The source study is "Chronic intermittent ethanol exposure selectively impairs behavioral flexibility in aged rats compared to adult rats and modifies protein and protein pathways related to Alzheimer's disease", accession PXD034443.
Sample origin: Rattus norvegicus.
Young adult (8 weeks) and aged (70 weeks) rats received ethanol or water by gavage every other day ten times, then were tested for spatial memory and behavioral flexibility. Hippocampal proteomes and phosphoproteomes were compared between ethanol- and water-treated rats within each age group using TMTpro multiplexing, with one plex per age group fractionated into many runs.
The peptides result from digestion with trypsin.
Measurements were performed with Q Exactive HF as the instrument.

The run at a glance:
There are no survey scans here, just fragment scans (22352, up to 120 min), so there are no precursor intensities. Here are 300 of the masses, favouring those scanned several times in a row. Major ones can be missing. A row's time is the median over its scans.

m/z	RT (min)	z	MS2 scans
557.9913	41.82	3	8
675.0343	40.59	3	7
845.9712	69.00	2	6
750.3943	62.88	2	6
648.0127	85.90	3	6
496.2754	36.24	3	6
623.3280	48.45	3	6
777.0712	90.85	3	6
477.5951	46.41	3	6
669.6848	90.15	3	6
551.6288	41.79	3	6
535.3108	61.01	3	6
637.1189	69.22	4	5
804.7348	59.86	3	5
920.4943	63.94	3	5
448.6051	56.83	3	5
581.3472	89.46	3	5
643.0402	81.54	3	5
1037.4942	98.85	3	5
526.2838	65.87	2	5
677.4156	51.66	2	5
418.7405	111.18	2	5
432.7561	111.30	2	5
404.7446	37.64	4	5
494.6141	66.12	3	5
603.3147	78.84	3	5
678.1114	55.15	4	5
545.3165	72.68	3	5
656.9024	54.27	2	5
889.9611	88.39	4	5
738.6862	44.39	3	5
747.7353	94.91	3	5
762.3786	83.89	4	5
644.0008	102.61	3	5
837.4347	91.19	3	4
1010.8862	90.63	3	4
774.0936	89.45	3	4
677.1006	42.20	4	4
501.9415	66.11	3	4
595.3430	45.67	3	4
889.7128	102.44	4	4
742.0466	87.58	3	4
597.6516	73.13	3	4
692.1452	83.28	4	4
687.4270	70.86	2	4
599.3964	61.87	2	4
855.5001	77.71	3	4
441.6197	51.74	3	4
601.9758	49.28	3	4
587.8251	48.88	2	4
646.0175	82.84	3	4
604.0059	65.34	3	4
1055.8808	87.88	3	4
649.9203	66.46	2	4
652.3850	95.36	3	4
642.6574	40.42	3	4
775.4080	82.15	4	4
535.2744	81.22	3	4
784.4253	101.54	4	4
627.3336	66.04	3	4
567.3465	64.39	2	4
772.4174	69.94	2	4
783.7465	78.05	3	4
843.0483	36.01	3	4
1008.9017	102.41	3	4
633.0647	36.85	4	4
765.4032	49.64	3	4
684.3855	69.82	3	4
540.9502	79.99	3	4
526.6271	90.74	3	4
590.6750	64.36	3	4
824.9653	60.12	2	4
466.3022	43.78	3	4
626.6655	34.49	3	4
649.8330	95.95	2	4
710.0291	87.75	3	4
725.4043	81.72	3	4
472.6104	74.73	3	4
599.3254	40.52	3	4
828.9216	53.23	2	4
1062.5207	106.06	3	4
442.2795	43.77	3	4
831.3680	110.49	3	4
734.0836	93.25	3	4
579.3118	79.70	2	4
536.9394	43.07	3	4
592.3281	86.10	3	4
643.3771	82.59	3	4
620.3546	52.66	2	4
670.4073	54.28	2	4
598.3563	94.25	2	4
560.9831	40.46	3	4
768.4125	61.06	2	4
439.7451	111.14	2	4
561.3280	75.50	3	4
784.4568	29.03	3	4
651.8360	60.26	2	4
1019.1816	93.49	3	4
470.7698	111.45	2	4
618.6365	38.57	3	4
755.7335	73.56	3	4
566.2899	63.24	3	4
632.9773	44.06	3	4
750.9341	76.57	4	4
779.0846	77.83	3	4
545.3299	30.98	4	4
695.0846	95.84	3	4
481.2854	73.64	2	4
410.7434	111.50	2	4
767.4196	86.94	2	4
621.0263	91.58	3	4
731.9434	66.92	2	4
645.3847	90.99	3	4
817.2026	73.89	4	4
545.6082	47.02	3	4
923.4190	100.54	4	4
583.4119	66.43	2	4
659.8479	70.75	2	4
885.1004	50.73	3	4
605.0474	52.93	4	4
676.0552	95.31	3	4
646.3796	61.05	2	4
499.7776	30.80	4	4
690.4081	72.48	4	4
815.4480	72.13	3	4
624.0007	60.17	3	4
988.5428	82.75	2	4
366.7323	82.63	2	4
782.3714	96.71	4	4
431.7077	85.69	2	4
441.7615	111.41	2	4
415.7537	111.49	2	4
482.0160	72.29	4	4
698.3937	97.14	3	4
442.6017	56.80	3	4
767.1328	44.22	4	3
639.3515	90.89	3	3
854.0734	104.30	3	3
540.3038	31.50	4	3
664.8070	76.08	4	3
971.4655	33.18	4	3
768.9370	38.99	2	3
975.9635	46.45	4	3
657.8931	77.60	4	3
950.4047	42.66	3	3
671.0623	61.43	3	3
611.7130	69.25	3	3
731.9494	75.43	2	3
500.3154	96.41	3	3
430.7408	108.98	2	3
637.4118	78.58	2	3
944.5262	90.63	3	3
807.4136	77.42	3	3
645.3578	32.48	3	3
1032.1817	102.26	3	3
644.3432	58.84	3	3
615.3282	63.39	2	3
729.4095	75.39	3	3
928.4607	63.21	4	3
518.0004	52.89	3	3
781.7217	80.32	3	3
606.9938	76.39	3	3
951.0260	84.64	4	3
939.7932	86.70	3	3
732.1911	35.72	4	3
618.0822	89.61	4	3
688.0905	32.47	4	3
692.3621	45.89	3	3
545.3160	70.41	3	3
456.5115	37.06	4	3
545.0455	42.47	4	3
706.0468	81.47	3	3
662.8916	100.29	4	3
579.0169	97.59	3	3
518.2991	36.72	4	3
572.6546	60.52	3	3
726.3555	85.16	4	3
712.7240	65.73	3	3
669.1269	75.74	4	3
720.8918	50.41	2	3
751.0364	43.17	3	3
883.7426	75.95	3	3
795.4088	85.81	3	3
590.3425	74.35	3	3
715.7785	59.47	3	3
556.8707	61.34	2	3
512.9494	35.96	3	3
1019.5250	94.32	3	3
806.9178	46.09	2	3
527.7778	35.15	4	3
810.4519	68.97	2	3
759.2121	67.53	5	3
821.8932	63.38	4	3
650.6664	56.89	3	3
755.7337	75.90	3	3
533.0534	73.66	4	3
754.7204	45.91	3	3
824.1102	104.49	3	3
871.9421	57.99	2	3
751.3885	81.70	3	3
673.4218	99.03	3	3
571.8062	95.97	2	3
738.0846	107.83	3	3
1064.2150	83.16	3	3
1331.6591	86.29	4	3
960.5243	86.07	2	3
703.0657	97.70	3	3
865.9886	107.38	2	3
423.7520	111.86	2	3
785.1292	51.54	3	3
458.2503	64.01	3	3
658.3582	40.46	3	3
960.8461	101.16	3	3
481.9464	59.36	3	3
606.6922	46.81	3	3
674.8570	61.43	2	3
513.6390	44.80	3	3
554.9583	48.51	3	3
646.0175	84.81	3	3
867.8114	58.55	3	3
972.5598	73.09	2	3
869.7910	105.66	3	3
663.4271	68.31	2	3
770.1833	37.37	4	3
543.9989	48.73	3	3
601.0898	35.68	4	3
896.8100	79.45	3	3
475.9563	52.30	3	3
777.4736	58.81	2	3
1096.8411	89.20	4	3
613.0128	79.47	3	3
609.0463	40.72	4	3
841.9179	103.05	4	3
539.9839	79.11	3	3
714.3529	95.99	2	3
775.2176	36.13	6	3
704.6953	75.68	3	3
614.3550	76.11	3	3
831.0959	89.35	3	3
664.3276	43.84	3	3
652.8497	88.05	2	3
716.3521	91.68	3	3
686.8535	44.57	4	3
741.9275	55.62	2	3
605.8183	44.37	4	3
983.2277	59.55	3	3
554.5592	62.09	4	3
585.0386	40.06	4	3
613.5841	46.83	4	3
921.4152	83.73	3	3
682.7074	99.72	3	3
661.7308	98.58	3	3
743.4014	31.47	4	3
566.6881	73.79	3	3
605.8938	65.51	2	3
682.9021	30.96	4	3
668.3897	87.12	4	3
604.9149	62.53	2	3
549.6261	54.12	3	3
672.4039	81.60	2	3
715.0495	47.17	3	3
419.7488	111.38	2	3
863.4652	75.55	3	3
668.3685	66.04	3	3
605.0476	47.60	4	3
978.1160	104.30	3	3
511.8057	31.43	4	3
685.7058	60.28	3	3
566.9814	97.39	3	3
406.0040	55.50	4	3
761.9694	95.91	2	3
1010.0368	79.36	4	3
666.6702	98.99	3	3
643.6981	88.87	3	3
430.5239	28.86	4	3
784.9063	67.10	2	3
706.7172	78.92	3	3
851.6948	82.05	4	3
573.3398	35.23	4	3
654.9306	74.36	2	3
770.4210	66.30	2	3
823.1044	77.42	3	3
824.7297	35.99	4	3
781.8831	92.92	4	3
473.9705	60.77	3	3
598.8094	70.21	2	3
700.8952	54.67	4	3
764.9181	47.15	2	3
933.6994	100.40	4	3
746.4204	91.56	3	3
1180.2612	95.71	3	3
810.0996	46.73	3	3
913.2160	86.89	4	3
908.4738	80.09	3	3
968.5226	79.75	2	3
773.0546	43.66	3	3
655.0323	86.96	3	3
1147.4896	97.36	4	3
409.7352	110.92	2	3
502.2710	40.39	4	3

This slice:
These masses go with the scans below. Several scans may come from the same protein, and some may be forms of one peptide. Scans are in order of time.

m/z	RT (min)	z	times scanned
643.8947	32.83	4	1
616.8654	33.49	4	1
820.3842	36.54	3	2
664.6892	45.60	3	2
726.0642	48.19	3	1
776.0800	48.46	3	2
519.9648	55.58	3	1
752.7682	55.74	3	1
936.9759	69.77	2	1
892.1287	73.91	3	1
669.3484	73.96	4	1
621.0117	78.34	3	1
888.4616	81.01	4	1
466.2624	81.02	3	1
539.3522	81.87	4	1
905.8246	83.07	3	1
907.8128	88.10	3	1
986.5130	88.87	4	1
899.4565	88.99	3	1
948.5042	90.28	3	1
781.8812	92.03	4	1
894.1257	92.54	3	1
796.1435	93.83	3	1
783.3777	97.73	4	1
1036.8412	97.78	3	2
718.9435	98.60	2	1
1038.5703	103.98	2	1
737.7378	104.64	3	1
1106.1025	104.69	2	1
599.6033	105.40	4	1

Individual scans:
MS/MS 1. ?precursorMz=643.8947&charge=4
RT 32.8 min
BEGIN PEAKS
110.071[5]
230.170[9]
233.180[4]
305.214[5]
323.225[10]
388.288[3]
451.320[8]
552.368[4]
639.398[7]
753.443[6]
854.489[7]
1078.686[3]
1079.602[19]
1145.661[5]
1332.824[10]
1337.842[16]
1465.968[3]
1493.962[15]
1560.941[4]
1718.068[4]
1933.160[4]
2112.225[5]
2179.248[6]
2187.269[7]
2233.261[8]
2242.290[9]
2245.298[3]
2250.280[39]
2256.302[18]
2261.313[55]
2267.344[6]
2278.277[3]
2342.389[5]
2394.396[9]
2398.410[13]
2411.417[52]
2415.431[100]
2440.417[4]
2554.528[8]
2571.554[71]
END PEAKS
Explained peaks: [(451.320, "y1+"), (552.368, "y2+"), (639.398, "y3+"), (753.443, "y4+"), (854.489, "y5+"), (1079.602, "y7+"), (1493.962, "b6+"), (1465.968, "a6+"), (305.214, "cleaved tag")]
Best match: (tmtpro)-K(tmtpro)AD(-h2o)GVK(tmtpro)PQTNSTK(tmtpro) (0.35); another sequence or form (0.65)
Source protein: Calcium/calmodulin-dependent protein kinase type II subunit beta (Camk2b, P08413), if the peptide is right

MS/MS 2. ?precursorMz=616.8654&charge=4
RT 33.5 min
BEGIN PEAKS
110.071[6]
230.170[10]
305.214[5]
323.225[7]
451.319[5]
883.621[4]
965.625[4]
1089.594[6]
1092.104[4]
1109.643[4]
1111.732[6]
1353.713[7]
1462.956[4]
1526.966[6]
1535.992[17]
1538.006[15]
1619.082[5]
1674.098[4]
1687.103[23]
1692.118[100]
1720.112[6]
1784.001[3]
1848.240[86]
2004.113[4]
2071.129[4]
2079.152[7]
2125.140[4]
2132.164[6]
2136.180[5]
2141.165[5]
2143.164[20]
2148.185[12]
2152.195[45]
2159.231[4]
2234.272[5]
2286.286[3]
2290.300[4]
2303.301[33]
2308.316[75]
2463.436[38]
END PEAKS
Explained peaks: [(451.319, "y1+"), (1111.732, "y4+"), (1109.643, "b5+"), (1353.713, "b7+"), (305.214, "cleaved tag")]
Best match: (tmtpro)-AEGK(tmtpro)DEDVK(tmtpro)EK(tmtpro) (0.90)
Source protein: Pre-mRNA cleavage complex 2 protein Pcf11 (Pcf11, A0A8I6GJT1)

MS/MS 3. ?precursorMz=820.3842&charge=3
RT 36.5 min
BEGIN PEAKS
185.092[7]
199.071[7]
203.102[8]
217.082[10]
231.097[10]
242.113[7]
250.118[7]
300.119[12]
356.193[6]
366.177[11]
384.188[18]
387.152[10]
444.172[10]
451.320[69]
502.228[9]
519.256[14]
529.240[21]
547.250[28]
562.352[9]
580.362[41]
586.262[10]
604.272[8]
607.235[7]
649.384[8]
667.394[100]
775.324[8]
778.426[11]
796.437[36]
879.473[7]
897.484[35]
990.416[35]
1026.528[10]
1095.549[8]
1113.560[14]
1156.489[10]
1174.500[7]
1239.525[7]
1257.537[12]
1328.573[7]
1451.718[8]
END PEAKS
Explained peaks: [(451.320, "y1+"), (580.362, "y2+"), (667.394, "y3+"), (796.437, "y4+"), (897.484, "y5+"), (1026.528, "y6+"), (1113.560, "y7+"), (384.188, "b5+"), (547.250, "b6+"), (604.272, "b7+"), (990.416, "b11+"), (1174.500, "b13+"), (562.352, "y2-H2O+"), (649.384, "y3-H2O+"), (778.426, "y4-H2O+"), (879.473, "y5-H2O+"), (1095.549, "y7-H2O+"), (1451.718, "y11-H2O+"), (366.177, "b5-H2O+"), (529.240, "b6-H2O+"), (586.262, "b7-H2O+"), (1156.489, "b13-H2O+"), (1257.537, "b14-H2O+"), (1328.573, "b15-H2O+"), (356.193, "a5+"), (519.256, "a6+"), (185.092, "internal PS"), (199.071, "internal SE-H2O"), (203.102, "internal ET-CO"), (217.082, "internal SE"), (231.097, "internal ET"), (242.113, "internal GPS"), (300.119, "internal SDP"), (387.152, "internal PSSD")]
Best match: TGGPAYGPSSDPSTASETESEK(tmtpro) (0.99)
Source protein: FMR1 autosomal homolog 2 (Fxr2, A0A8J8YNR6)

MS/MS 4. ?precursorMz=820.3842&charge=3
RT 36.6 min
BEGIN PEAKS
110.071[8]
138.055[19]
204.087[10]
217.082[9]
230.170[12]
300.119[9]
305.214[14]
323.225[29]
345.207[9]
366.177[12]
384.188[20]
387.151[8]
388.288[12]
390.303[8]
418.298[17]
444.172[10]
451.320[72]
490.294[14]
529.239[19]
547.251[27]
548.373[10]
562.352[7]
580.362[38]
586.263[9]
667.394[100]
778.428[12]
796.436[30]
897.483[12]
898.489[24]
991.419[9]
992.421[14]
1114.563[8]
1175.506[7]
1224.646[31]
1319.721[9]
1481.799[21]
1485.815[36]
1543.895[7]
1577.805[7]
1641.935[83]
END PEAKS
The same precursor as scan 3 and at about the same time. Shared peaks include scan 3's b5+, b6+, y1+, y2+, y3+, y4+ and y5+.
Explained peaks: [(451.320, "y1+"), (580.362, "y2+"), (667.394, "y3+"), (796.436, "y4+"), (897.483, "y5+"), (384.188, "b5+"), (547.251, "b6+"), (562.352, "y2-H2O+"), (778.428, "y4-H2O+"), (366.177, "b5-H2O+"), (529.239, "b6-H2O+"), (586.263, "b7-H2O+"), (217.082, "internal SE"), (300.119, "internal SDP"), (387.151, "internal PSSD"), (305.214, "cleaved tag")]
Best match: TGGPAYGPSSDPSTASETESEK(tmtpro) (0.90)
Source protein: FMR1 autosomal homolog 2 (Fxr2, A0A8J8YNR6)

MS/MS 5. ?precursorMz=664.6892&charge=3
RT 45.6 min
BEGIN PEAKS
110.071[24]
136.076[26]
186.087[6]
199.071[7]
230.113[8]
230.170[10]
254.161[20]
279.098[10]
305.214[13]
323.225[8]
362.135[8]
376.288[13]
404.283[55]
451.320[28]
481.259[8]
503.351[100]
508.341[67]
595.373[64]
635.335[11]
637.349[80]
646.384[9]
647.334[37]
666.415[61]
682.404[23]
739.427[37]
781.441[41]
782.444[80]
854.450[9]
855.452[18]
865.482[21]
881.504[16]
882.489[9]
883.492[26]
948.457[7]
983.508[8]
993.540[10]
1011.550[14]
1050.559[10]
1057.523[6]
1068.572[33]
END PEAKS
Explained peaks: [(451.320, "y1+"), (508.341, "y2+"), (595.373, "y3+"), (682.404, "y4+"), (739.427, "y5+"), (854.450, "y6+"), (404.283, "b1+"), (503.351, "b2+"), (666.415, "b3+"), (781.441, "b4+"), (882.489, "b5+"), (376.288, "a1+"), (186.087, "internal QG"), (230.113, "internal TQ"), (279.098, "internal YD"), (136.076, "immonium Y"), (305.214, "cleaved tag")]
Best match: (tmtpro)-VVYDTQGADGSSGK(tmtpro) (0.99)
Source protein: Ras-related protein Rab-27B (Rab27b, Q99P74)

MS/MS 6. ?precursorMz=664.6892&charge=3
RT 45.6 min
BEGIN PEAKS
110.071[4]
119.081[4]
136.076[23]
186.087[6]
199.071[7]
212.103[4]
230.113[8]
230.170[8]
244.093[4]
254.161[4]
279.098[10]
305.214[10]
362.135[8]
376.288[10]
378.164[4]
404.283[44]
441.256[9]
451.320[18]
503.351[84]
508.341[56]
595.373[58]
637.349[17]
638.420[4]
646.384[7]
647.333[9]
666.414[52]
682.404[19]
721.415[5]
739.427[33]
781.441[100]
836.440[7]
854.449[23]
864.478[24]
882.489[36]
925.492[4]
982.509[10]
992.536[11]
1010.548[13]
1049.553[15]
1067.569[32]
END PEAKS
Same precursor as scan 5 and at about the same time. The peaks in common include scan 5's b4+, b5+, y1+, y2+, y3+, y4+, y5+ and y6+.
Explained peaks: [(451.320, "y1+"), (508.341, "y2+"), (595.373, "y3+"), (682.404, "y4+"), (739.427, "y5+"), (854.449, "y6+"), (925.492, "y7+"), (982.509, "y8+"), (404.283, "b1+"), (503.351, "b2+"), (666.414, "b3+"), (781.441, "b4+"), (882.489, "b5+"), (1010.548, "b6+"), (1067.569, "b7+"), (721.415, "y5-H2O+"), (836.440, "y6-H2O+"), (864.478, "b5-H2O+"), (992.536, "b6-H2O+"), (1049.553, "b7-H2O+"), (376.288, "a1+"), (638.420, "a3+"), (186.087, "internal QG"), (212.103, "internal TQ-H2O"), (230.113, "internal TQ"), (244.093, "internal GAD"), (279.098, "internal YD"), (378.164, "internal VYD"), (136.076, "immonium Y"), (305.214, "cleaved tag")]
Best match: (tmtpro)-VVYDTQGADGSSGK(tmtpro) (0.99)
Source protein: Ras-related protein Rab-27B (Rab27b, Q99P74)

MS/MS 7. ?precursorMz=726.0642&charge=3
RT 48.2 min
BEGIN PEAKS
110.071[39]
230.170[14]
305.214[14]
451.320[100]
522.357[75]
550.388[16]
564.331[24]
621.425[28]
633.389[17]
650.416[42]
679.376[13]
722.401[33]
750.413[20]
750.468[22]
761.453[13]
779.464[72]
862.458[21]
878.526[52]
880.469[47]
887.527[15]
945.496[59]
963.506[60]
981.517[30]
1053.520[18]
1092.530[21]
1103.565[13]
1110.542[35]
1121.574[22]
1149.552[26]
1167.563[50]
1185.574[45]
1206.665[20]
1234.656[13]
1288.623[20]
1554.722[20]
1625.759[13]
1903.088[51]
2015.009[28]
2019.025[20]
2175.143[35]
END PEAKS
Explained peaks: [(451.320, "y1+"), (522.357, "y2+"), (650.416, "y3+"), (779.464, "y4+"), (878.526, "y5+"), (564.331, "b3+"), (722.401, "b5+"), (880.469, "b7+"), (981.517, "b8+"), (1185.574, "b10+"), (633.389, "y3-NH3+"), (761.453, "y4-H2O+"), (862.458, "b7-H2O+"), (963.506, "b8-H2O+"), (1110.542, "b9-H2O+"), (1121.574, "b10-CH4SO+"), (1167.563, "b10-H2O+"), (1234.656, "b11-CH4SO+"), (305.214, "cleaved tag")]
Best match: (tmtpro)-STAASGTTM(ox)GLVEQAK(tmtpro) (0.99)
Source protein: Calcium/calmodulin-dependent protein kinase type II subunit beta (Camk2b, P08413)

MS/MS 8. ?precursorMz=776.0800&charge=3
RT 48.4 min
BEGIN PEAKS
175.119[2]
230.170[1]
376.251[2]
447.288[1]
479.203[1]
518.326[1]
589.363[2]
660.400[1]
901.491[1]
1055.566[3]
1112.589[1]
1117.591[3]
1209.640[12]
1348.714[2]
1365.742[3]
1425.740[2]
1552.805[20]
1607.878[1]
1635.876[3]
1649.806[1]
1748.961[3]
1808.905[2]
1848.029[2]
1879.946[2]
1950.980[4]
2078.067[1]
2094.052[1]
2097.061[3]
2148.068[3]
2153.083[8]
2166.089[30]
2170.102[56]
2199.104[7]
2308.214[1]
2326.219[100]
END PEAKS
Explained peaks: [(175.119, "y1+"), (479.203, "y4+"), (901.491, "y8+"), (1055.566, "y10+"), (1112.589, "y11+"), (1209.640, "y12+"), (1365.742, "y13+"), (1808.905, "y18+"), (1879.946, "y19+"), (1950.980, "y20+"), (376.251, "b1+"), (447.288, "b2+"), (518.326, "b3+"), (589.363, "b4+"), (660.400, "b5+"), (1117.591, "b9+"), (1425.740, "b13+"), (1635.876, "b15+"), (1748.961, "b16+"), (1848.029, "b17+"), (1348.714, "y13-NH3+"), (1649.806, "y16-NH3+"), (1607.878, "a15+"), (2326.219, "precursor+")]
Best match: (tmtpro)-AAAAADGERPGPGPLLVGC(cam)SR (0.99)
Source protein: FMR1 autosomal homolog 2 (Fxr2, A0A8J8YNR6)

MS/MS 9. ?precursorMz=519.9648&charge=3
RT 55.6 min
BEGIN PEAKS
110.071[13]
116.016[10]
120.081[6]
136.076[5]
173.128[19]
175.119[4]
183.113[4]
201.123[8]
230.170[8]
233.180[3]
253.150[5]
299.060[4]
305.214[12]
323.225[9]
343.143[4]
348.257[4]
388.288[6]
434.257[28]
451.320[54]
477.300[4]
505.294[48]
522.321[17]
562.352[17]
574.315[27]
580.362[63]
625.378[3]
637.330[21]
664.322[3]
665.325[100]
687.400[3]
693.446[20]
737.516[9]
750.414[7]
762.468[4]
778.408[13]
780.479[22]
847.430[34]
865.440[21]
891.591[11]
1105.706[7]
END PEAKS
Explained peaks: [(451.320, "y1+"), (580.362, "y2+"), (693.446, "y3+"), (780.479, "y4+"), (434.257, "b1+"), (505.294, "b2+"), (665.325, "b3+"), (778.408, "b4+"), (865.440, "b5+"), (562.352, "y2-H2O+"), (762.468, "y4-H2O+"), (847.430, "b5-H2O+"), (477.300, "a2+"), (637.330, "a3+"), (750.414, "a4+"), (173.128, "internal IS-CO"), (183.113, "internal IS-H2O"), (201.123, "internal IS"), (305.214, "cleaved tag")]
Best match: (tmtpro)-EAC(cam)ISLEK(tmtpro) (0.99)
Source protein: Protein argonaute-3 (Ago3, F1LUS2)

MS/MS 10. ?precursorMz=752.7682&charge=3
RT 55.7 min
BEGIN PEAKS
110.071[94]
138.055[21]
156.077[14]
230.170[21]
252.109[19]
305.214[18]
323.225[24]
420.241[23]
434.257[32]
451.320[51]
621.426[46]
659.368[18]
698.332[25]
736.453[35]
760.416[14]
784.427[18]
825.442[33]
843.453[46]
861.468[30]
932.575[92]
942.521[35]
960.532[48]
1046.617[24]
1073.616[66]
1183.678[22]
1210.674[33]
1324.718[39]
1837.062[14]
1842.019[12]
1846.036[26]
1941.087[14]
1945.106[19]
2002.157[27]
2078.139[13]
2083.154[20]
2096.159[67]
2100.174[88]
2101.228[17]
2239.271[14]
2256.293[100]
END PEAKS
Explained peaks: [(451.320, "y1+"), (621.426, "y3+"), (736.453, "y4+"), (932.575, "y6+"), (1046.617, "y7+"), (1183.678, "y8+"), (434.257, "b1+"), (659.368, "b3+"), (760.416, "b4+"), (861.468, "b5+"), (960.532, "b6+"), (1073.616, "b7+"), (1210.674, "b8+"), (1324.718, "b9+"), (843.453, "b5-H2O+"), (942.521, "b6-H2O+"), (2256.293, "precursor+"), (252.109, "internal HN"), (110.071, "immonium H"), (305.214, "cleaved tag")]
Best match: (tmtpro)-EPQTTVIHNPVDGIK(tmtpro) (0.99)
Source protein: Calcium/calmodulin-dependent protein kinase type II subunit beta (Camk2b, P08413)

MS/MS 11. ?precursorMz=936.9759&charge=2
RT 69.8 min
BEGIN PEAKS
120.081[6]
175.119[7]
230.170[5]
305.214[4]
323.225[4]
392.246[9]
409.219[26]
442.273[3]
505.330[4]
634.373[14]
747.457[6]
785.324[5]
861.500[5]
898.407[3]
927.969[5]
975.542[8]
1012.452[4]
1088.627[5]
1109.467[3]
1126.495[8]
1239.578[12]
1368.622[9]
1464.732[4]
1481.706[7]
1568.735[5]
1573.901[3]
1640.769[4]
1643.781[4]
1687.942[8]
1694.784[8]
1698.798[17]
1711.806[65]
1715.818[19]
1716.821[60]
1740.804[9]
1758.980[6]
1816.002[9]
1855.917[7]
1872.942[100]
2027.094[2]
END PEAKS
Explained peaks: [(175.119, "y1+"), (409.219, "y3+"), (785.324, "y6+"), (898.407, "y7+"), (1012.452, "y8+"), (1126.495, "y9+"), (1239.578, "y10+"), (1368.622, "y11+"), (1481.706, "y12+"), (392.246, "b1+"), (505.330, "b2+"), (634.373, "b3+"), (747.457, "b4+"), (861.500, "b5+"), (975.542, "b6+"), (1088.627, "b7+"), (1464.732, "b10+"), (1109.467, "y9-NH3+"), (927.969, "precursor-H2O++"), (1872.942, "precursor+"), (120.081, "immonium F"), (305.214, "cleaved tag")]
Best match: (tmtpro)-SIEINNITC(cam)DSFR (0.99)
Source protein: Phytanoyl-CoA hydroxylase-interacting protein (Phyhip, Q568Z9)

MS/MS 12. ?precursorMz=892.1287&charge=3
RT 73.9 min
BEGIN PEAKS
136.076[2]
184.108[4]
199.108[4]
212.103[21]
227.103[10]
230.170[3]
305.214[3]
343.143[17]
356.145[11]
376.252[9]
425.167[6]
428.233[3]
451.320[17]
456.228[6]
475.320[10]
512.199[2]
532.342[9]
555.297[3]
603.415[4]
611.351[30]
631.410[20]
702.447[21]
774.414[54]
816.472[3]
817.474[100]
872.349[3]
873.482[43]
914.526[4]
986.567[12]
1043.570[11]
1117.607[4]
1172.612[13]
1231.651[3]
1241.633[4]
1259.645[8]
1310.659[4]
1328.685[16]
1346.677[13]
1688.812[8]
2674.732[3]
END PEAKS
Explained peaks: [(451.320, "y1+"), (611.351, "y2+"), (774.414, "y3+"), (873.482, "y4+"), (986.567, "y5+"), (1117.607, "y6+"), (1231.651, "y7+"), (376.252, "b1+"), (475.320, "b2+"), (532.342, "b3+"), (631.410, "b4+"), (702.447, "b5+"), (817.474, "b6+"), (914.526, "b7+"), (1043.570, "b8+"), (1172.612, "b9+"), (1259.645, "b10+"), (1346.677, "b11+"), (1688.812, "b14+"), (1241.633, "b10-H2O+"), (603.415, "a4+"), (184.108, "internal PN-CO"), (199.108, "internal PE-CO"), (212.103, "internal PN"), (227.103, "internal PE"), (343.143, "internal PNM"), (356.145, "internal PEE"), (456.228, "internal PNMI"), (555.297, "internal PNMIV"), (136.076, "immonium Y"), (305.214, "cleaved tag")]
Best match: (tmtpro)-AVGVADPEESSPNMIVYC(cam)K(tmtpro) (0.99)
Source protein: Regulator of G-protein signaling 6 (Rgs6, A0A8I6G3X7)

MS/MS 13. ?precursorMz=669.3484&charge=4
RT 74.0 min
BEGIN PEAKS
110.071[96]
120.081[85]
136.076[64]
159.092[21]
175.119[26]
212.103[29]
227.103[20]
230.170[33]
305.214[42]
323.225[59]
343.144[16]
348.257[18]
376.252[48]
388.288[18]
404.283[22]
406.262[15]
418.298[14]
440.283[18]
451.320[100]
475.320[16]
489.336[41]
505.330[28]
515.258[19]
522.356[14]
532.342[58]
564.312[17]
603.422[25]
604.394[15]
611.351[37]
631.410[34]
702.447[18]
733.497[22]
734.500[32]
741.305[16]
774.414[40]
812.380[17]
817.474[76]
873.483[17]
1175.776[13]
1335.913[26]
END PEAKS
Same neutral mass as scan 12, in a different charge state and at about the same time. The peaks in common include that scan's b3+, b4+, b5+, b6+, y1+, y2+, y3+ and y4+.
Explained peaks: [(451.320, "y1+"), (611.351, "y2+"), (774.414, "y3+"), (873.483, "y4+"), (376.252, "b1+"), (475.320, "b2+"), (532.342, "b3+"), (631.410, "b4+"), (702.447, "b5+"), (817.474, "b6+"), (348.257, "a1+"), (343.144, "internal PNM"), (136.076, "immonium Y"), (305.214, "cleaved tag")]
Best match: (tmtpro)-AVGVADPEESSPNMIVYC(cam)K(tmtpro) (0.99)
Source protein: Regulator of G-protein signaling 6 (Rgs6, A0A8I6G3X7)

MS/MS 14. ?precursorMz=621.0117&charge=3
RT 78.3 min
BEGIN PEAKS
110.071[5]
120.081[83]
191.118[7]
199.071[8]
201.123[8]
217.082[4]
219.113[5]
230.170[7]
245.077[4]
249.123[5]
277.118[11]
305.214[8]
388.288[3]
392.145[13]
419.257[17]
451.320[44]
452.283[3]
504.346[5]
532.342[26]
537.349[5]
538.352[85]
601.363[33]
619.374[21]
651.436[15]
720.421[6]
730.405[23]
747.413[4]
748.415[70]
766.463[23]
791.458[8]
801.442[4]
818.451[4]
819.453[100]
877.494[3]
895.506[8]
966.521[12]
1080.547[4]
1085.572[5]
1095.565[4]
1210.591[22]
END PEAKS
Explained peaks: [(451.320, "y1+"), (538.352, "y2+"), (651.436, "y3+"), (766.463, "y4+"), (895.506, "y5+"), (419.257, "b1+"), (532.342, "b2+"), (619.374, "b3+"), (748.415, "b4+"), (819.453, "b5+"), (966.521, "b6+"), (1095.565, "b7+"), (1210.591, "b8+"), (877.494, "y5-H2O+"), (601.363, "b3-H2O+"), (730.405, "b4-H2O+"), (801.442, "b5-H2O+"), (504.346, "a2+"), (720.421, "a4+"), (791.458, "a5+"), (191.118, "internal AF-CO"), (199.071, "internal SE-H2O"), (201.123, "internal IS"), (217.082, "internal SE"), (219.113, "internal AF"), (245.077, "internal ED"), (249.123, "internal FE-CO"), (277.118, "internal FE"), (392.145, "internal FED"), (120.081, "immonium F"), (305.214, "cleaved tag")]
Best match: (tmtpro)-NISEAFEDLSK(tmtpro) (0.99)
Source protein: Vacuolar protein-sorting-associated protein 36 (Vps36, P0C0A2)

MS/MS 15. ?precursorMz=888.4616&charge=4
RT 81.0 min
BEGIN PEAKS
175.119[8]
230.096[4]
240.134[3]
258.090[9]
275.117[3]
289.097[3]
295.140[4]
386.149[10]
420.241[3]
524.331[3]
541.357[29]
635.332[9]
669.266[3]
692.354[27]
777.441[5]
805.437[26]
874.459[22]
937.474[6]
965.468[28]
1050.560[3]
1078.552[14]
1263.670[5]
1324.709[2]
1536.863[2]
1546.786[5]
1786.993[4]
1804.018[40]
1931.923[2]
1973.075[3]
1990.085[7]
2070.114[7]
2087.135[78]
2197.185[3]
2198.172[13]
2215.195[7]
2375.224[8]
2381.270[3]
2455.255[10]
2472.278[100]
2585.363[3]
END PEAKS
Explained peaks: [(175.119, "y1+"), (541.357, "y4+"), (1324.709, "y11+"), (1536.863, "y13+"), (1804.018, "y16+"), (1990.085, "y18+"), (2087.135, "y19+"), (2215.195, "y20+"), (2375.224, "y21+"), (2472.278, "y22+"), (2585.363, "y23+"), (420.241, "b1+"), (635.332, "b3+"), (692.354, "b4+"), (805.437, "b5+"), (965.468, "b6+"), (1078.552, "b7+"), (524.331, "y4-NH3+"), (1786.993, "y16-NH3+"), (2070.114, "y19-NH3+"), (2197.185, "y20-H2O+"), (2198.172, "y20-NH3+"), (2455.255, "y22-NH3+"), (777.441, "a5+"), (937.474, "a6+"), (1050.560, "a7+"), (230.096, "internal PC(cam)-CO"), (258.090, "internal PC(cam)"), (289.097, "internal C(cam)Q"), (386.149, "internal PC(cam)Q"), (669.266, "internal PC(cam)QPGE")]
Best match: (tmtpro)-DSQGLC(cam)IPC(cam)QPGEPGLLVGQINQQDPLRR via the M+1 peak (0.99)
Source protein: Long-chain fatty acid transport protein 1 (Slc27a1, P97849)

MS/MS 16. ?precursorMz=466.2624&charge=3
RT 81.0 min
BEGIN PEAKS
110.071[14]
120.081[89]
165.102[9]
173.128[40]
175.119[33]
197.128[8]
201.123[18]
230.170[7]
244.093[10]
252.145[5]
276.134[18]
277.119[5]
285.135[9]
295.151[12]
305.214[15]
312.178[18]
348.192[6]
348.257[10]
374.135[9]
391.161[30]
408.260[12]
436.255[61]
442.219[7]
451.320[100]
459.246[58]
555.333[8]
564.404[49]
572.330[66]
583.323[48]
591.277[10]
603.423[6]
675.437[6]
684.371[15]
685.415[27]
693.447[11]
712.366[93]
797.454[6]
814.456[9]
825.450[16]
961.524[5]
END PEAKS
Explained peaks: [(175.119, "y1+"), (312.178, "y2+"), (459.246, "y3+"), (572.330, "y4+"), (685.415, "y5+"), (814.456, "y6+"), (961.524, "y7+"), (436.255, "b1+"), (583.323, "b2+"), (712.366, "b3+"), (825.450, "b4+"), (295.151, "y2-NH3+"), (442.219, "y3-NH3+"), (408.260, "a1+"), (555.333, "a2+"), (684.371, "a3+"), (797.454, "a4+"), (277.119, "internal FE"), (285.135, "internal FH"), (110.071, "immonium H"), (120.081, "immonium F"), (305.214, "cleaved tag")]
Best match: (tmtpro)-MFEILFHR (0.99)
Source protein: Promyelocytic leukemia zinc finger protein (Zbtb16, F7EQW2)

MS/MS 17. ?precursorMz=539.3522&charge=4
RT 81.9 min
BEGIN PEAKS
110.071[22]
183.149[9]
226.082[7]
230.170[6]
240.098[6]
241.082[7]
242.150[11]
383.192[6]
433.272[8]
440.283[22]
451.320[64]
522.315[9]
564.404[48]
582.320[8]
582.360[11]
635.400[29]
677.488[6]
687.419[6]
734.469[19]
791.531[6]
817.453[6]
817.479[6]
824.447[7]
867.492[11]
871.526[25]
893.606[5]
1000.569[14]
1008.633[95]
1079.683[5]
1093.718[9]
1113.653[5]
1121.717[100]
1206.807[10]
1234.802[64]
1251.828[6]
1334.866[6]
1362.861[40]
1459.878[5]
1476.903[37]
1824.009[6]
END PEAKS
Explained peaks: [(451.320, "y1+"), (564.404, "y2+"), (677.488, "y3+"), (791.531, "y4+"), (893.606, "b3+"), (1008.633, "b4+"), (1121.717, "b5+"), (1234.802, "b6+"), (1362.861, "b7+"), (1476.903, "b8+"), (1459.878, "b8-NH3+"), (1093.718, "a5+"), (1206.807, "a6+"), (1334.866, "a7+"), (242.150, "internal LQ")]
Best match: (tmtpro)-K(tmtpro)GVDLLQNLIK(tmtpro) via the M+1 peak (0.99)
Source protein: Arf-GAP with SH3 domain, ANK repeat and PH domain-containing protein 1 (Asap1, Q1AAU6)

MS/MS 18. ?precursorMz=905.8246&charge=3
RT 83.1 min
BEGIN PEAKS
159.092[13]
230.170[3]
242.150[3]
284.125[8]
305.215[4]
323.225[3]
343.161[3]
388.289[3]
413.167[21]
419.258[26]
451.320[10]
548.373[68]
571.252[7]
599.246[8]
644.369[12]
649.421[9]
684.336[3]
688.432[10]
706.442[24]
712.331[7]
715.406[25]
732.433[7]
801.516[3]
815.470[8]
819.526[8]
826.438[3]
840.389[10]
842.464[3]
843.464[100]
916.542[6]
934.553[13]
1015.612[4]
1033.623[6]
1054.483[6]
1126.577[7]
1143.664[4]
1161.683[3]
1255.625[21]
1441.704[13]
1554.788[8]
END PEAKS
Explained peaks: [(451.320, "y1+"), (548.373, "y2+"), (649.421, "y3+"), (706.442, "y4+"), (819.526, "y5+"), (934.553, "y6+"), (1033.623, "y7+"), (1161.683, "y8+"), (419.258, "b1+"), (644.369, "b3+"), (715.406, "b4+"), (843.464, "b5+"), (1126.577, "b8+"), (1255.625, "b9+"), (1441.704, "b10+"), (1554.788, "b11+"), (688.432, "y4-H2O+"), (801.516, "y5-H2O+"), (916.542, "y6-H2O+"), (1015.612, "y7-H2O+"), (1143.664, "y8-H2O+"), (826.438, "b5-NH3+"), (815.470, "a5+"), (242.150, "internal LQ"), (284.125, "internal PGE"), (343.161, "internal QVD"), (413.167, "internal PGEE"), (599.246, "internal PGEEW"), (712.331, "internal PGEEWL"), (159.092, "immonium W"), (305.215, "cleaved tag")]
Best match: (tmtpro)-NPQAQPGEEWLQVDLGTPK(tmtpro) (0.99)
Source protein: Neuropilin-2 (Nrp2, O35276)

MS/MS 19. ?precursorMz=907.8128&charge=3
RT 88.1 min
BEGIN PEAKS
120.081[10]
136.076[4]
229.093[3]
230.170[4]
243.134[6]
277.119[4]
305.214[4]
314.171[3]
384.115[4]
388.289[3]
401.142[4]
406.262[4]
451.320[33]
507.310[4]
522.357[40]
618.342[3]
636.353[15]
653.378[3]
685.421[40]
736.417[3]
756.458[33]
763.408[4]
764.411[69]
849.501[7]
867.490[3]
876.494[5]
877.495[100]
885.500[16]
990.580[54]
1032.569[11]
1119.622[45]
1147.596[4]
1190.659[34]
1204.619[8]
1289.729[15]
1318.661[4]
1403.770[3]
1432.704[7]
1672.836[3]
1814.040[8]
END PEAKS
Explained peaks: [(451.320, "y1+"), (522.357, "y2+"), (685.421, "y3+"), (756.458, "y4+"), (885.500, "y5+"), (1032.569, "y6+"), (1147.596, "y7+"), (1204.619, "y8+"), (1318.661, "y9+"), (1432.704, "y10+"), (406.262, "b1+"), (507.310, "b2+"), (636.353, "b3+"), (764.411, "b4+"), (877.495, "b5+"), (990.580, "b6+"), (1119.622, "b7+"), (1190.659, "b8+"), (1289.729, "b9+"), (1403.770, "b10+"), (867.490, "y5-H2O+"), (618.342, "b3-H2O+"), (1672.836, "b13-NH3+"), (736.417, "a4+"), (849.501, "a5+"), (229.093, "internal NN"), (243.134, "internal IE"), (277.119, "internal FE"), (314.171, "internal IEA"), (401.142, "internal NNGD"), (120.081, "immonium F"), (136.076, "immonium Y"), (305.214, "cleaved tag")]
Best match: (tmtpro)-TTEQLIEAVNNGDFEAYAK(tmtpro) (0.99)
Source protein: Calcium/calmodulin-dependent protein kinase type II subunit beta (Camk2b, P08413)

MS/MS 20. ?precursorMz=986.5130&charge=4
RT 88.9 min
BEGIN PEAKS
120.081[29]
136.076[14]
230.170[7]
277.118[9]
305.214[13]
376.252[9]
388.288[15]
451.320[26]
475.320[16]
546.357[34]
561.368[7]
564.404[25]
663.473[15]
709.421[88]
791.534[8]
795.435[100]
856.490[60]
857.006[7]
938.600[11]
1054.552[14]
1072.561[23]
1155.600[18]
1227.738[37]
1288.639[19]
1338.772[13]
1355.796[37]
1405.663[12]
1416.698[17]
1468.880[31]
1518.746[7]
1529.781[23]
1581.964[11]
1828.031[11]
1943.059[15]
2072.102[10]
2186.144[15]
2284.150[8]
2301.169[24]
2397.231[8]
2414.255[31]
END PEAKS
Explained peaks: [(451.320, "y1+"), (795.435, "y4+"), (1227.738, "y5+"), (1355.796, "y6+"), (1468.880, "y7+"), (1581.964, "y8+"), (857.006, "y9++"), (1828.031, "y10+"), (1943.059, "y11+"), (2072.102, "y12+"), (2186.144, "y13+"), (2301.169, "y14+"), (2414.255, "y15+"), (376.252, "b1+"), (475.320, "b2+"), (546.357, "b3+"), (709.421, "b4+"), (856.490, "b5+"), (1072.561, "b7+"), (1288.639, "b9+"), (1416.698, "b10+"), (1529.781, "b11+"), (1338.772, "y6-NH3+"), (2284.150, "y14-NH3+"), (2397.231, "y15-NH3+"), (1054.552, "b7-H2O+"), (1155.600, "b8-H2O+"), (277.118, "internal FE"), (561.368, "internal QK(tmtpro)"), (120.081, "immonium F"), (136.076, "immonium Y"), (305.214, "cleaved tag")]
Best match: (tmtpro)-AVAYFESTDQILDNEDDMLIQK(tmtpro)PSC(cam)K(tmtpro) (0.99)
Source protein: DENN domain containing 5B (Dennd5b, A0A8I5ZYN4)

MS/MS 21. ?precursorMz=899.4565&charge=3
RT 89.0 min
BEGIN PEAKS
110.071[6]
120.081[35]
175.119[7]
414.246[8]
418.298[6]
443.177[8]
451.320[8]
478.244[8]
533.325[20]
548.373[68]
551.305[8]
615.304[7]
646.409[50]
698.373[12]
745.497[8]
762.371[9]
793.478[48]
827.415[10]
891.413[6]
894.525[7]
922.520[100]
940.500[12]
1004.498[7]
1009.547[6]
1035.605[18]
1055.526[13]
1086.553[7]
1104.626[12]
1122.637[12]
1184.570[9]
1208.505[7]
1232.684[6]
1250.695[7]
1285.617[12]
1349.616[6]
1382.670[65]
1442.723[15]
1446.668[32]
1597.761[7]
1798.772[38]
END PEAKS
Explained peaks: [(175.119, "y1+"), (478.244, "y4+"), (615.304, "y5+"), (762.371, "y6+"), (891.413, "y7+"), (1004.498, "y8+"), (1349.616, "y11+"), (1446.668, "y12+"), (418.298, "b1+"), (533.325, "b2+"), (646.409, "b3+"), (793.478, "b4+"), (922.520, "b5+"), (1035.605, "b6+"), (1122.637, "b7+"), (1250.695, "b8+"), (414.246, "y4-CH4SO+"), (551.305, "y5-CH4SO+"), (698.373, "y6-CH4SO+"), (827.415, "y7-CH4SO+"), (940.500, "y8-CH4SO+"), (1055.526, "y9-CH4SO+"), (1184.570, "y10-CH4SO+"), (1285.617, "y11-CH4SO+"), (1382.670, "y12-CH4SO+"), (1597.761, "y14-CH4SO+"), (1104.626, "b7-H2O+"), (1232.684, "b8-H2O+"), (894.525, "a5+"), (443.177, "internal PTED"), (110.071, "immonium H"), (120.081, "immonium F")]
Best match: (tmtpro)-LDLFEISQPTEDLEFHGVM(ox)R (0.99)
Source protein: Afadin (Afdn, O35889)

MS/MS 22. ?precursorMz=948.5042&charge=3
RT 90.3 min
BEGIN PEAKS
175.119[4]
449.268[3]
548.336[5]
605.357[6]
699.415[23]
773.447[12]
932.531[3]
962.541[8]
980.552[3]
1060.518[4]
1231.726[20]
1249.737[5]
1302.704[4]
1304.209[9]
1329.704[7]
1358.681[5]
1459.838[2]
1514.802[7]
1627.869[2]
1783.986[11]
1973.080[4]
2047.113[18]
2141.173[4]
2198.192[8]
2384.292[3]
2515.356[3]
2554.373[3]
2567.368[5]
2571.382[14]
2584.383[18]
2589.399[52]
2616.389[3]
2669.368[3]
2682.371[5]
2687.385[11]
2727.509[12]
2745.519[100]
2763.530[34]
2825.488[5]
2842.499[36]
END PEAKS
Explained peaks: [(175.119, "y1+"), (699.415, "y6+"), (1060.518, "y9+"), (1329.704, "y11+"), (449.268, "b2+"), (548.336, "b3+"), (605.357, "b4+"), (773.447, "b6+"), (1514.802, "b13+"), (1783.986, "b15+"), (2669.368, "b23+"), (962.541, "y9-H3PO4+"), (1231.726, "y11-H3PO4+"), (1459.838, "y13-H3PO4+"), (1973.080, "y18-H3PO4+"), (2141.173, "y20-H3PO4+"), (2198.192, "y21-H3PO4+"), (2384.292, "y23-H3PO4+"), (980.552, "b17-H2O++"), (2047.113, "b18-H3PO4+")]
Best match: (tmtpro)-GSVGPAPSLSELDLRPPS(ph)PINLSR (0.85); another sequence or form (0.15)
Source protein: Proline-rich transmembrane protein 3 (Prrt3, D3ZWQ0)

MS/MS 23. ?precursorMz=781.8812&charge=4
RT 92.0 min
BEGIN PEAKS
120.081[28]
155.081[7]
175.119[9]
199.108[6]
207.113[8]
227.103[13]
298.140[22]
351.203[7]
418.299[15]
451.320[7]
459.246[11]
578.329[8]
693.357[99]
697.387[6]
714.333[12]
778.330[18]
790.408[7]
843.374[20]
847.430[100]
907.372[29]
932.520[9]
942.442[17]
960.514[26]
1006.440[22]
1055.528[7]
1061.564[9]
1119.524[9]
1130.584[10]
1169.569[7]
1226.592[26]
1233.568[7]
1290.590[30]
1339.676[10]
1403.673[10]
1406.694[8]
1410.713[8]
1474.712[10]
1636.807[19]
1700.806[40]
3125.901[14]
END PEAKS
Explained peaks: [(175.119, "y1+"), (459.246, "y3+"), (778.330, "y6+"), (907.372, "y7+"), (1006.440, "y8+"), (1119.524, "y9+"), (1233.568, "y10+"), (1290.590, "y11+"), (1403.673, "y12+"), (1474.712, "y13+"), (1700.806, "y15+"), (418.299, "b1+"), (578.329, "b2+"), (693.357, "b3+"), (790.408, "b4+"), (847.430, "b5+"), (960.514, "b6+"), (1061.564, "b7+"), (714.333, "y6-CH4SO+"), (843.374, "y7-CH4SO+"), (942.442, "y8-CH4SO+"), (1055.528, "y9-CH4SO+"), (1169.569, "y10-CH4SO+"), (1226.592, "y11-CH4SO+"), (1339.676, "y12-CH4SO+"), (1410.713, "y13-CH4SO+"), (1636.807, "y15-CH4SO+"), (1130.584, "b8-H2O+"), (1406.694, "b10-H2O+"), (932.520, "a6+"), (155.081, "internal PG"), (199.108, "internal EP-CO"), (227.103, "internal EP"), (298.140, "internal PEA"), (120.081, "immonium F")]
Best match: (tmtpro)-IC(cam)DPGLTSFEPEALGNLVEGM(ox)DFHR (0.99)
Source protein: Calcium/calmodulin-dependent protein kinase type II subunit beta (Camk2b, P08413)

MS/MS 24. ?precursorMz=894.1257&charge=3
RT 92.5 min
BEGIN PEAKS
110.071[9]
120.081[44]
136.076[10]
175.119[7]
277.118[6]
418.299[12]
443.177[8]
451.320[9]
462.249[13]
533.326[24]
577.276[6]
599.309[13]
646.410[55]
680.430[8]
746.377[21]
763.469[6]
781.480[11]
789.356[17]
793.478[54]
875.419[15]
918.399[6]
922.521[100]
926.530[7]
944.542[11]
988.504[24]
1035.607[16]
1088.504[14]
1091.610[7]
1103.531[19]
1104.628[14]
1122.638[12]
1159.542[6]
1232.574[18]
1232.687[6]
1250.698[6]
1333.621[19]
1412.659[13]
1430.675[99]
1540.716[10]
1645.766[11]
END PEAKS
Relative to scan 21, this peptide measures about 15.99 Da lighter. Shared peaks include that scan's b2+, b3+, b4+, b5+, b6+, b7+, b8+ and y1+. Shifted by that mass: that scan's y4+ to 462.249, y5+ to 599.309, y6+ to 746.377, y7+ to 875.419, y8+ to 988.504.
Explained peaks: [(175.119, "y1+"), (462.249, "y4+"), (599.309, "y5+"), (746.377, "y6+"), (875.419, "y7+"), (988.504, "y8+"), (1103.531, "y9+"), (1232.574, "y10+"), (1333.621, "y11+"), (1430.675, "y12+"), (1645.766, "y14+"), (418.299, "b1+"), (533.326, "b2+"), (646.410, "b3+"), (793.478, "b4+"), (922.521, "b5+"), (1035.607, "b6+"), (1122.638, "b7+"), (1250.698, "b8+"), (1412.659, "y12-H2O+"), (1540.716, "y13-H2O+"), (1104.628, "b7-H2O+"), (1232.687, "b8-H2O+"), (277.118, "internal FE"), (443.177, "internal PTED"), (110.071, "immonium H"), (120.081, "immonium F")]
Best match: (tmtpro)-LDLFEISQPTEDLEFHGVMR (0.99)
Source protein: Afadin (Afdn, O35889)

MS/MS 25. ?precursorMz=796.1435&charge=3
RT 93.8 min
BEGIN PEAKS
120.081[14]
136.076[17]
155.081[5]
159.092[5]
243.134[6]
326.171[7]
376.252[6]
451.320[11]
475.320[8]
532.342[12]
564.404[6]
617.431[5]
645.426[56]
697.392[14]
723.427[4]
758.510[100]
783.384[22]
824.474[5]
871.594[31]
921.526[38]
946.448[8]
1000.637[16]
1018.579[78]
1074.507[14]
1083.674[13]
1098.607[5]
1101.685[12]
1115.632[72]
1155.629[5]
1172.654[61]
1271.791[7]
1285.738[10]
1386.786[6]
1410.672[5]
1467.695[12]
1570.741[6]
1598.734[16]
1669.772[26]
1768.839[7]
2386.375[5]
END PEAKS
Explained peaks: [(723.427, "y6+"), (824.474, "y7+"), (921.526, "y8+"), (1018.579, "y9+"), (1115.632, "y10+"), (1172.654, "y11+"), (1285.738, "y12+"), (1386.786, "y13+"), (376.252, "b1+"), (475.320, "b2+"), (532.342, "b3+"), (645.426, "b4+"), (758.510, "b5+"), (871.594, "b6+"), (1000.637, "b7+"), (1101.685, "b8+"), (1271.791, "b10+"), (1098.607, "y10-NH3+"), (1155.629, "y11-NH3+"), (1083.674, "b8-H2O+"), (617.431, "a4+"), (155.081, "internal GP"), (243.134, "internal LE")]
Best match: (tmtpro)-AVGLLLETLGPPPTGLHLQR (0.99)
Source protein: DENN domain containing 4B (Dennd4b, F1LTT7)

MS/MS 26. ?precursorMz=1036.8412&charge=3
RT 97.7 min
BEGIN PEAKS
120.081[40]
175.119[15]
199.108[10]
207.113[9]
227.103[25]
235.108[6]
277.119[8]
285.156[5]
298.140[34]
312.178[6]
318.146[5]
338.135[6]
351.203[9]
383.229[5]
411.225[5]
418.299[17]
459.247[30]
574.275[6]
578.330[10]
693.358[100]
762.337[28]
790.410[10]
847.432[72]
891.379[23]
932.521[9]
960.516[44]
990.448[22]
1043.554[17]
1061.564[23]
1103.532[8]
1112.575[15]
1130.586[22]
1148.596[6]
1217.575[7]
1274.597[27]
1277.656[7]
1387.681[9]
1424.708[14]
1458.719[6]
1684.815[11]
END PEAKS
Compared with scan 23, the neutral mass is about 15.99 Da lighter. The peaks in common include scan 23's b2+, b3+, b4+, b5+, b6+, b7+, y1+ and y3+. Moved by the same mass: that scan's y6+ to 762.337, y7+ to 891.379, y8+ to 990.448, y9+ to 1103.532, y10+ to 1217.575.
Explained peaks: [(175.119, "y1+"), (312.178, "y2+"), (459.247, "y3+"), (574.275, "y4+"), (762.337, "y6+"), (891.379, "y7+"), (990.448, "y8+"), (1103.532, "y9+"), (1217.575, "y10+"), (1274.597, "y11+"), (1387.681, "y12+"), (1458.719, "y13+"), (1684.815, "y15+"), (418.299, "b1+"), (578.330, "b2+"), (693.358, "b3+"), (790.410, "b4+"), (847.432, "b5+"), (960.516, "b6+"), (1061.564, "b7+"), (1148.596, "b8+"), (1424.708, "b10+"), (1043.554, "b7-H2O+"), (1130.586, "b8-H2O+"), (1277.656, "b9-H2O+"), (932.521, "a6+"), (199.108, "internal EP-CO"), (207.113, "internal SF-CO"), (227.103, "internal EP"), (235.108, "internal SF"), (277.119, "internal FE"), (285.156, "internal LGN"), (298.140, "internal PEA"), (411.225, "internal PEAL"), (120.081, "immonium F")]
Best match: (tmtpro)-IC(cam)DPGLTSFEPEALGNLVEGMDFHR (0.99)
Source protein: Calcium/calmodulin-dependent protein kinase type II subunit beta (Camk2b, P08413)

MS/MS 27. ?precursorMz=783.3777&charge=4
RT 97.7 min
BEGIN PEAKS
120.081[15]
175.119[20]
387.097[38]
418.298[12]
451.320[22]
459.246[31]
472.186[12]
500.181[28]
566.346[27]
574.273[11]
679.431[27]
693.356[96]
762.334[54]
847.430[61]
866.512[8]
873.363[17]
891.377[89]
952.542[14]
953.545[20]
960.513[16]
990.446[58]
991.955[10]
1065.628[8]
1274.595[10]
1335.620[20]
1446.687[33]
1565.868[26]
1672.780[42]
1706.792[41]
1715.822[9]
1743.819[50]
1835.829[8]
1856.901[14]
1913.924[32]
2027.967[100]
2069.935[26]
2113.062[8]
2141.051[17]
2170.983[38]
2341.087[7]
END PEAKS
Relative to scan 26, this peptide measures about 21.98 Da heavier. Shared peaks include that scan's b6+, y1+, y3+, y4+, y6+, y7+, y8+ and y11+. Shifted by that mass: that scan's y15+ to 1706.792.
Explained peaks: [(175.119, "y1+"), (459.246, "y3+"), (574.273, "y4+"), (762.334, "y6+"), (891.377, "y7+"), (990.446, "y8+"), (1274.595, "y11+"), (1706.792, "y15+"), (1835.829, "y16+"), (991.955, "y17++"), (2069.935, "y18+"), (2170.983, "y19+"), (2341.087, "y21+"), (418.298, "b1+"), (693.356, "b3+"), (847.430, "b5+"), (960.513, "b6+"), (1672.780, "b12+"), (1743.819, "b13+"), (1856.901, "b14+"), (1913.924, "b15+"), (2027.967, "b16+"), (2141.051, "b17+"), (873.363, "y7-H2O+"), (1715.822, "a13+"), (2113.062, "a17+"), (120.081, "immonium F")]
Best match: (tmtpro)-IC(cam)DPGLTSFEPEALGNLVEGMDFHR + a sodium ion in place of a proton (+21.982 Da) (site open) (0.90)
Source protein: Calcium/calmodulin-dependent protein kinase type II subunit beta (Camk2b, P08413)

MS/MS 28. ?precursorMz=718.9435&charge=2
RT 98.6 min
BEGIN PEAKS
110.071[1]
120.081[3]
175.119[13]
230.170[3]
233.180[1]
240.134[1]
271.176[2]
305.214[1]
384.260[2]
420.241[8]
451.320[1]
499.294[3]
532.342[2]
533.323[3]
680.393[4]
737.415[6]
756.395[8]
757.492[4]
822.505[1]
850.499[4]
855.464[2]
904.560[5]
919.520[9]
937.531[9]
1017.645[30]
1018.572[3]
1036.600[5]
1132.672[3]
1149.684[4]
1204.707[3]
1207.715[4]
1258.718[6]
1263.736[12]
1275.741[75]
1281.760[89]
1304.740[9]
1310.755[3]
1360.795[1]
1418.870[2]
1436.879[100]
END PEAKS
Explained peaks: [(175.119, "y1+"), (757.492, "y7+"), (904.560, "y8+"), (1017.645, "y9+"), (420.241, "b1+"), (533.323, "b2+"), (680.393, "b3+"), (737.415, "b4+"), (850.499, "b5+"), (937.531, "b6+"), (1036.600, "b7+"), (1149.684, "b8+"), (271.176, "y2-NH3+"), (384.260, "y3-NH3+"), (919.520, "b6-H2O+"), (822.505, "a5+"), (1436.879, "precursor+"), (120.081, "immonium F"), (305.214, "cleaved tag")]
Best match: (tmtpro)-DLFGLSVLIR (0.99)
Source protein: Long-chain fatty acid transport protein 1 (Slc27a1, P97849)

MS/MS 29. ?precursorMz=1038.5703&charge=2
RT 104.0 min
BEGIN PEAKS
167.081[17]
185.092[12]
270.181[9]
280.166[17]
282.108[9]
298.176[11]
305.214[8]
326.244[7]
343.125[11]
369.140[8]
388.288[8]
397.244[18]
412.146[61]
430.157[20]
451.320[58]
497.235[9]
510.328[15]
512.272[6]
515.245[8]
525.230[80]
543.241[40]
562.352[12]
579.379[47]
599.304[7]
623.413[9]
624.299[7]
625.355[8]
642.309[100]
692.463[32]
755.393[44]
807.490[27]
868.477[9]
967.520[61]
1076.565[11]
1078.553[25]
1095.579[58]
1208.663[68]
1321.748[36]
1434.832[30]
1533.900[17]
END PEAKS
Explained peaks: -
Best match: no confident match

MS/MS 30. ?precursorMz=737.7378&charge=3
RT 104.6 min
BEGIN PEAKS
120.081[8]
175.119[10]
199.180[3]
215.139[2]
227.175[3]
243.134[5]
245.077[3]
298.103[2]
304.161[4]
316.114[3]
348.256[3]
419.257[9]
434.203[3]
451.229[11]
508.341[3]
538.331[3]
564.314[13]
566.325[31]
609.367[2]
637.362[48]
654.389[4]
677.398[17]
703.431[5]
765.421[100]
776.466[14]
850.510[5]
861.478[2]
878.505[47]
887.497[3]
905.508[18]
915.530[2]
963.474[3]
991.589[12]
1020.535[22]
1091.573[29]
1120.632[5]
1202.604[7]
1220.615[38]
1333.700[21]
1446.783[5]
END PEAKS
Explained peaks: [(175.119, "y1+"), (304.161, "y2+"), (451.229, "y3+"), (564.314, "y4+"), (677.398, "y5+"), (776.466, "y6+"), (905.508, "y7+"), (1020.535, "y8+"), (1091.573, "y9+"), (1220.615, "y10+"), (1333.700, "y11+"), (1446.783, "y12+"), (419.257, "b1+"), (566.325, "b2+"), (637.362, "b3+"), (765.421, "b4+"), (878.505, "b5+"), (991.589, "b6+"), (1120.632, "b7+"), (434.203, "y3-NH3+"), (887.497, "y7-H2O+"), (1202.604, "y10-H2O+"), (861.478, "b5-NH3+"), (538.331, "a2+"), (609.367, "a3+"), (850.510, "a5+"), (199.180, "internal II-CO"), (215.139, "internal IE-CO"), (227.175, "internal II"), (243.134, "internal IE"), (245.077, "internal DE"), (298.103, "internal EAD-H2O"), (316.114, "internal EAD"), (120.081, "immonium F")]
Best match: (tmtpro)-NFAQIIEADEVLLFER (0.99)
Source protein: Ras-related GTP-binding protein A (Rraga, Q63486)

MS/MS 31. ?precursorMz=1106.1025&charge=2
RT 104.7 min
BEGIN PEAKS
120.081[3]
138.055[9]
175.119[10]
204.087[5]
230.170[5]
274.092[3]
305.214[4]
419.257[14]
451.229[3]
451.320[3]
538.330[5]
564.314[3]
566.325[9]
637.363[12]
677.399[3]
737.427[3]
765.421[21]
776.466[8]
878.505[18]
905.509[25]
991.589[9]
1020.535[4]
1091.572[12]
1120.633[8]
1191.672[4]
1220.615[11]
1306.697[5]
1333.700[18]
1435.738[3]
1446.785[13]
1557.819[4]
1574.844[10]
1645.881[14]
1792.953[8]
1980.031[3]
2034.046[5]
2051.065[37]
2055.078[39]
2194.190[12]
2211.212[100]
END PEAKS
Same neutral mass as scan 30, at another charge and at about the same time. Recurring here: that scan's y5+, y6+, y7+, y8+, y9+, y10+, y11+ and y12+.
Explained peaks: [(175.119, "y1+"), (451.229, "y3+"), (564.314, "y4+"), (677.399, "y5+"), (776.466, "y6+"), (905.509, "y7+"), (1020.535, "y8+"), (1091.572, "y9+"), (1220.615, "y10+"), (1333.700, "y11+"), (1446.785, "y12+"), (1574.844, "y13+"), (1645.881, "y14+"), (1792.953, "y15+"), (419.257, "b1+"), (566.325, "b2+"), (637.363, "b3+"), (765.421, "b4+"), (878.505, "b5+"), (991.589, "b6+"), (1120.633, "b7+"), (1191.672, "b8+"), (1306.697, "b9+"), (1435.738, "b10+"), (1557.819, "y13-NH3+"), (538.330, "a2+"), (737.427, "a4+"), (120.081, "immonium F"), (305.214, "cleaved tag")]
Best match: (tmtpro)-NFAQIIEADEVLLFER (0.99)
Source protein: Ras-related GTP-binding protein A (Rraga, Q63486)

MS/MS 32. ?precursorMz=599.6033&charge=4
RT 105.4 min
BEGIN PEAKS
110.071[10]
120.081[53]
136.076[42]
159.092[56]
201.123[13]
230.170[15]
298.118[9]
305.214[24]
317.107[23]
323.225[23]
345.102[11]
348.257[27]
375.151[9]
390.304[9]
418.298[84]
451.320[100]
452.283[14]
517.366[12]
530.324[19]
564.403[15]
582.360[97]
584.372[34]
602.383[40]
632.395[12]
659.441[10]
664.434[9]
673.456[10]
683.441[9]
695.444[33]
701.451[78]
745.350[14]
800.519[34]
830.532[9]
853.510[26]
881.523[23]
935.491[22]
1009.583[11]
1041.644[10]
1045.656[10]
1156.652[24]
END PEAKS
Explained peaks: [(451.320, "y1+"), (582.360, "y2+"), (695.444, "y3+"), (881.523, "y4+"), (1009.583, "y5+"), (418.298, "b1+"), (602.383, "b3+"), (701.451, "b4+"), (800.519, "b5+"), (584.372, "b3-H2O+"), (683.441, "b4-H2O+"), (1156.652, "b9-H2O+"), (390.304, "a1+"), (673.456, "a4+"), (201.123, "internal VT"), (375.151, "internal TGTD"), (159.092, "immonium W"), (305.214, "cleaved tag")]
Best match: (tmtpro)-IPSVVTGTDIVQWLMK(tmtpro) (0.99)
Source protein: Regulator of G-protein signaling 6 (Rgs6, A0A8I6G3X7)

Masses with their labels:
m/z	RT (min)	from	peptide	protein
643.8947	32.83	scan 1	(tmtpro)-K(tmtpro)AD(-h2o)GVK(tmtpro)PQTNSTK(tmtpro) (only a guess)	Camk2b, if the peptide is right
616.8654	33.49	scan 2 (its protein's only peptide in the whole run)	(tmtpro)-AEGK(tmtpro)DEDVK(tmtpro)EK(tmtpro)	Pcf11 (rests on one peptide)
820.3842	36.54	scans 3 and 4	TGGPAYGPSSDPSTASETESEK(tmtpro)	Fxr2
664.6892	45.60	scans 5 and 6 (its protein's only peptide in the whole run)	(tmtpro)-VVYDTQGADGSSGK(tmtpro)	Rab27b (rests on one peptide)
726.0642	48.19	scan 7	(tmtpro)-STAASGTTM(ox)GLVEQAK(tmtpro)	Camk2b
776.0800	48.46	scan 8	(tmtpro)-AAAAADGERPGPGPLLVGC(cam)SR	Fxr2
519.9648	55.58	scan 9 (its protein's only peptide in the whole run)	(tmtpro)-EAC(cam)ISLEK(tmtpro)	Ago3 (rests on one peptide)
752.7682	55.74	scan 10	(tmtpro)-EPQTTVIHNPVDGIK(tmtpro)	Camk2b
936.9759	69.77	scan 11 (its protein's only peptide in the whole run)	(tmtpro)-SIEINNITC(cam)DSFR	Phyhip (rests on one peptide)
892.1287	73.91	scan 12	(tmtpro)-AVGVADPEESSPNMIVYC(cam)K(tmtpro)	Rgs6
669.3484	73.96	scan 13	(tmtpro)-AVGVADPEESSPNMIVYC(cam)K(tmtpro)	Rgs6
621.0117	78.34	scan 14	(tmtpro)-NISEAFEDLSK(tmtpro)	Vps36
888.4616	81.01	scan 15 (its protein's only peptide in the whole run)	(tmtpro)-DSQGLC(cam)IPC(cam)QPGEPGLLVGQINQQDPLRR via the M+1 peak	Slc27a1 (rests on one peptide)
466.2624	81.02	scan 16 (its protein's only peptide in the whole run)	(tmtpro)-MFEILFHR	Zbtb16 (rests on one peptide)
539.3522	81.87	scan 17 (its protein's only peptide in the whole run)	(tmtpro)-K(tmtpro)GVDLLQNLIK(tmtpro) via the M+1 peak	Asap1 (rests on one peptide)
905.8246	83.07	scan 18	(tmtpro)-NPQAQPGEEWLQVDLGTPK(tmtpro)	Nrp2
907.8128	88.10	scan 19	(tmtpro)-TTEQLIEAVNNGDFEAYAK(tmtpro)	Camk2b
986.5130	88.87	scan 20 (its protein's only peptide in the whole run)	(tmtpro)-AVAYFESTDQILDNEDDMLIQK(tmtpro)PSC(cam)K(tmtpro)	Dennd5b (rests on one peptide)
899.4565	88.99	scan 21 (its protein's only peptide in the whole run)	(tmtpro)-LDLFEISQPTEDLEFHGVM(ox)R	Afdn (rests on one peptide)
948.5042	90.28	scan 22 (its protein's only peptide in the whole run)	(tmtpro)-GSVGPAPSLSELDLRPPS(ph)PINLSR	Prrt3 (rests on one peptide)
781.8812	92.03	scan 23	(tmtpro)-IC(cam)DPGLTSFEPEALGNLVEGM(ox)DFHR	Camk2b
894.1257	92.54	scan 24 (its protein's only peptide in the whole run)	(tmtpro)-LDLFEISQPTEDLEFHGVMR	Afdn (rests on one peptide)
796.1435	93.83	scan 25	(tmtpro)-AVGLLLETLGPPPTGLHLQR	Dennd4b
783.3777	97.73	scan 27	(tmtpro)-IC(cam)DPGLTSFEPEALGNLVEGMDFHR with a sodium ion in place of a proton (+21.982 Da) (unlocalised)	Camk2b
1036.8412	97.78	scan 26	(tmtpro)-IC(cam)DPGLTSFEPEALGNLVEGMDFHR	Camk2b
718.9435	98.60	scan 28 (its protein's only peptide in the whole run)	(tmtpro)-DLFGLSVLIR	Slc27a1 (rests on one peptide)
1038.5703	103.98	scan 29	unassigned	-
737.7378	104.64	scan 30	(tmtpro)-NFAQIIEADEVLLFER	Rraga
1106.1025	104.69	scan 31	(tmtpro)-NFAQIIEADEVLLFER	Rraga
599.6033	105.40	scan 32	(tmtpro)-IPSVVTGTDIVQWLMK(tmtpro)	Rgs6

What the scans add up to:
- Scans 3, 4 and 8: 2 peptides of FMR1 autosomal homolog 2 (Fxr2, A0A8J8YNR6). These scans cover residues 6-26 and 514-535 of its 749 residues.
- Scans 7, 10, 19, 23, 26 and 27: 4 peptides of Calcium/calmodulin-dependent protein kinase type II subunit beta (Camk2b, P08413). These scans cover residues 327-342, 378-392 and 417-460 of its 542 residues. Scan 1 may belong here too.
- Scans 12, 13 and 32: 2 peptides of Regulator of G-protein signaling 6 (Rgs6, A0A8I6G3X7). These scans cover residues 10-28 and 56-71 of its 552 residues.
- Scans 15 and 28: 2 peptides of Long-chain fatty acid transport protein 1 (Slc27a1, P97849). These scans cover residues 54-63 and 434-462 of its 646 residues.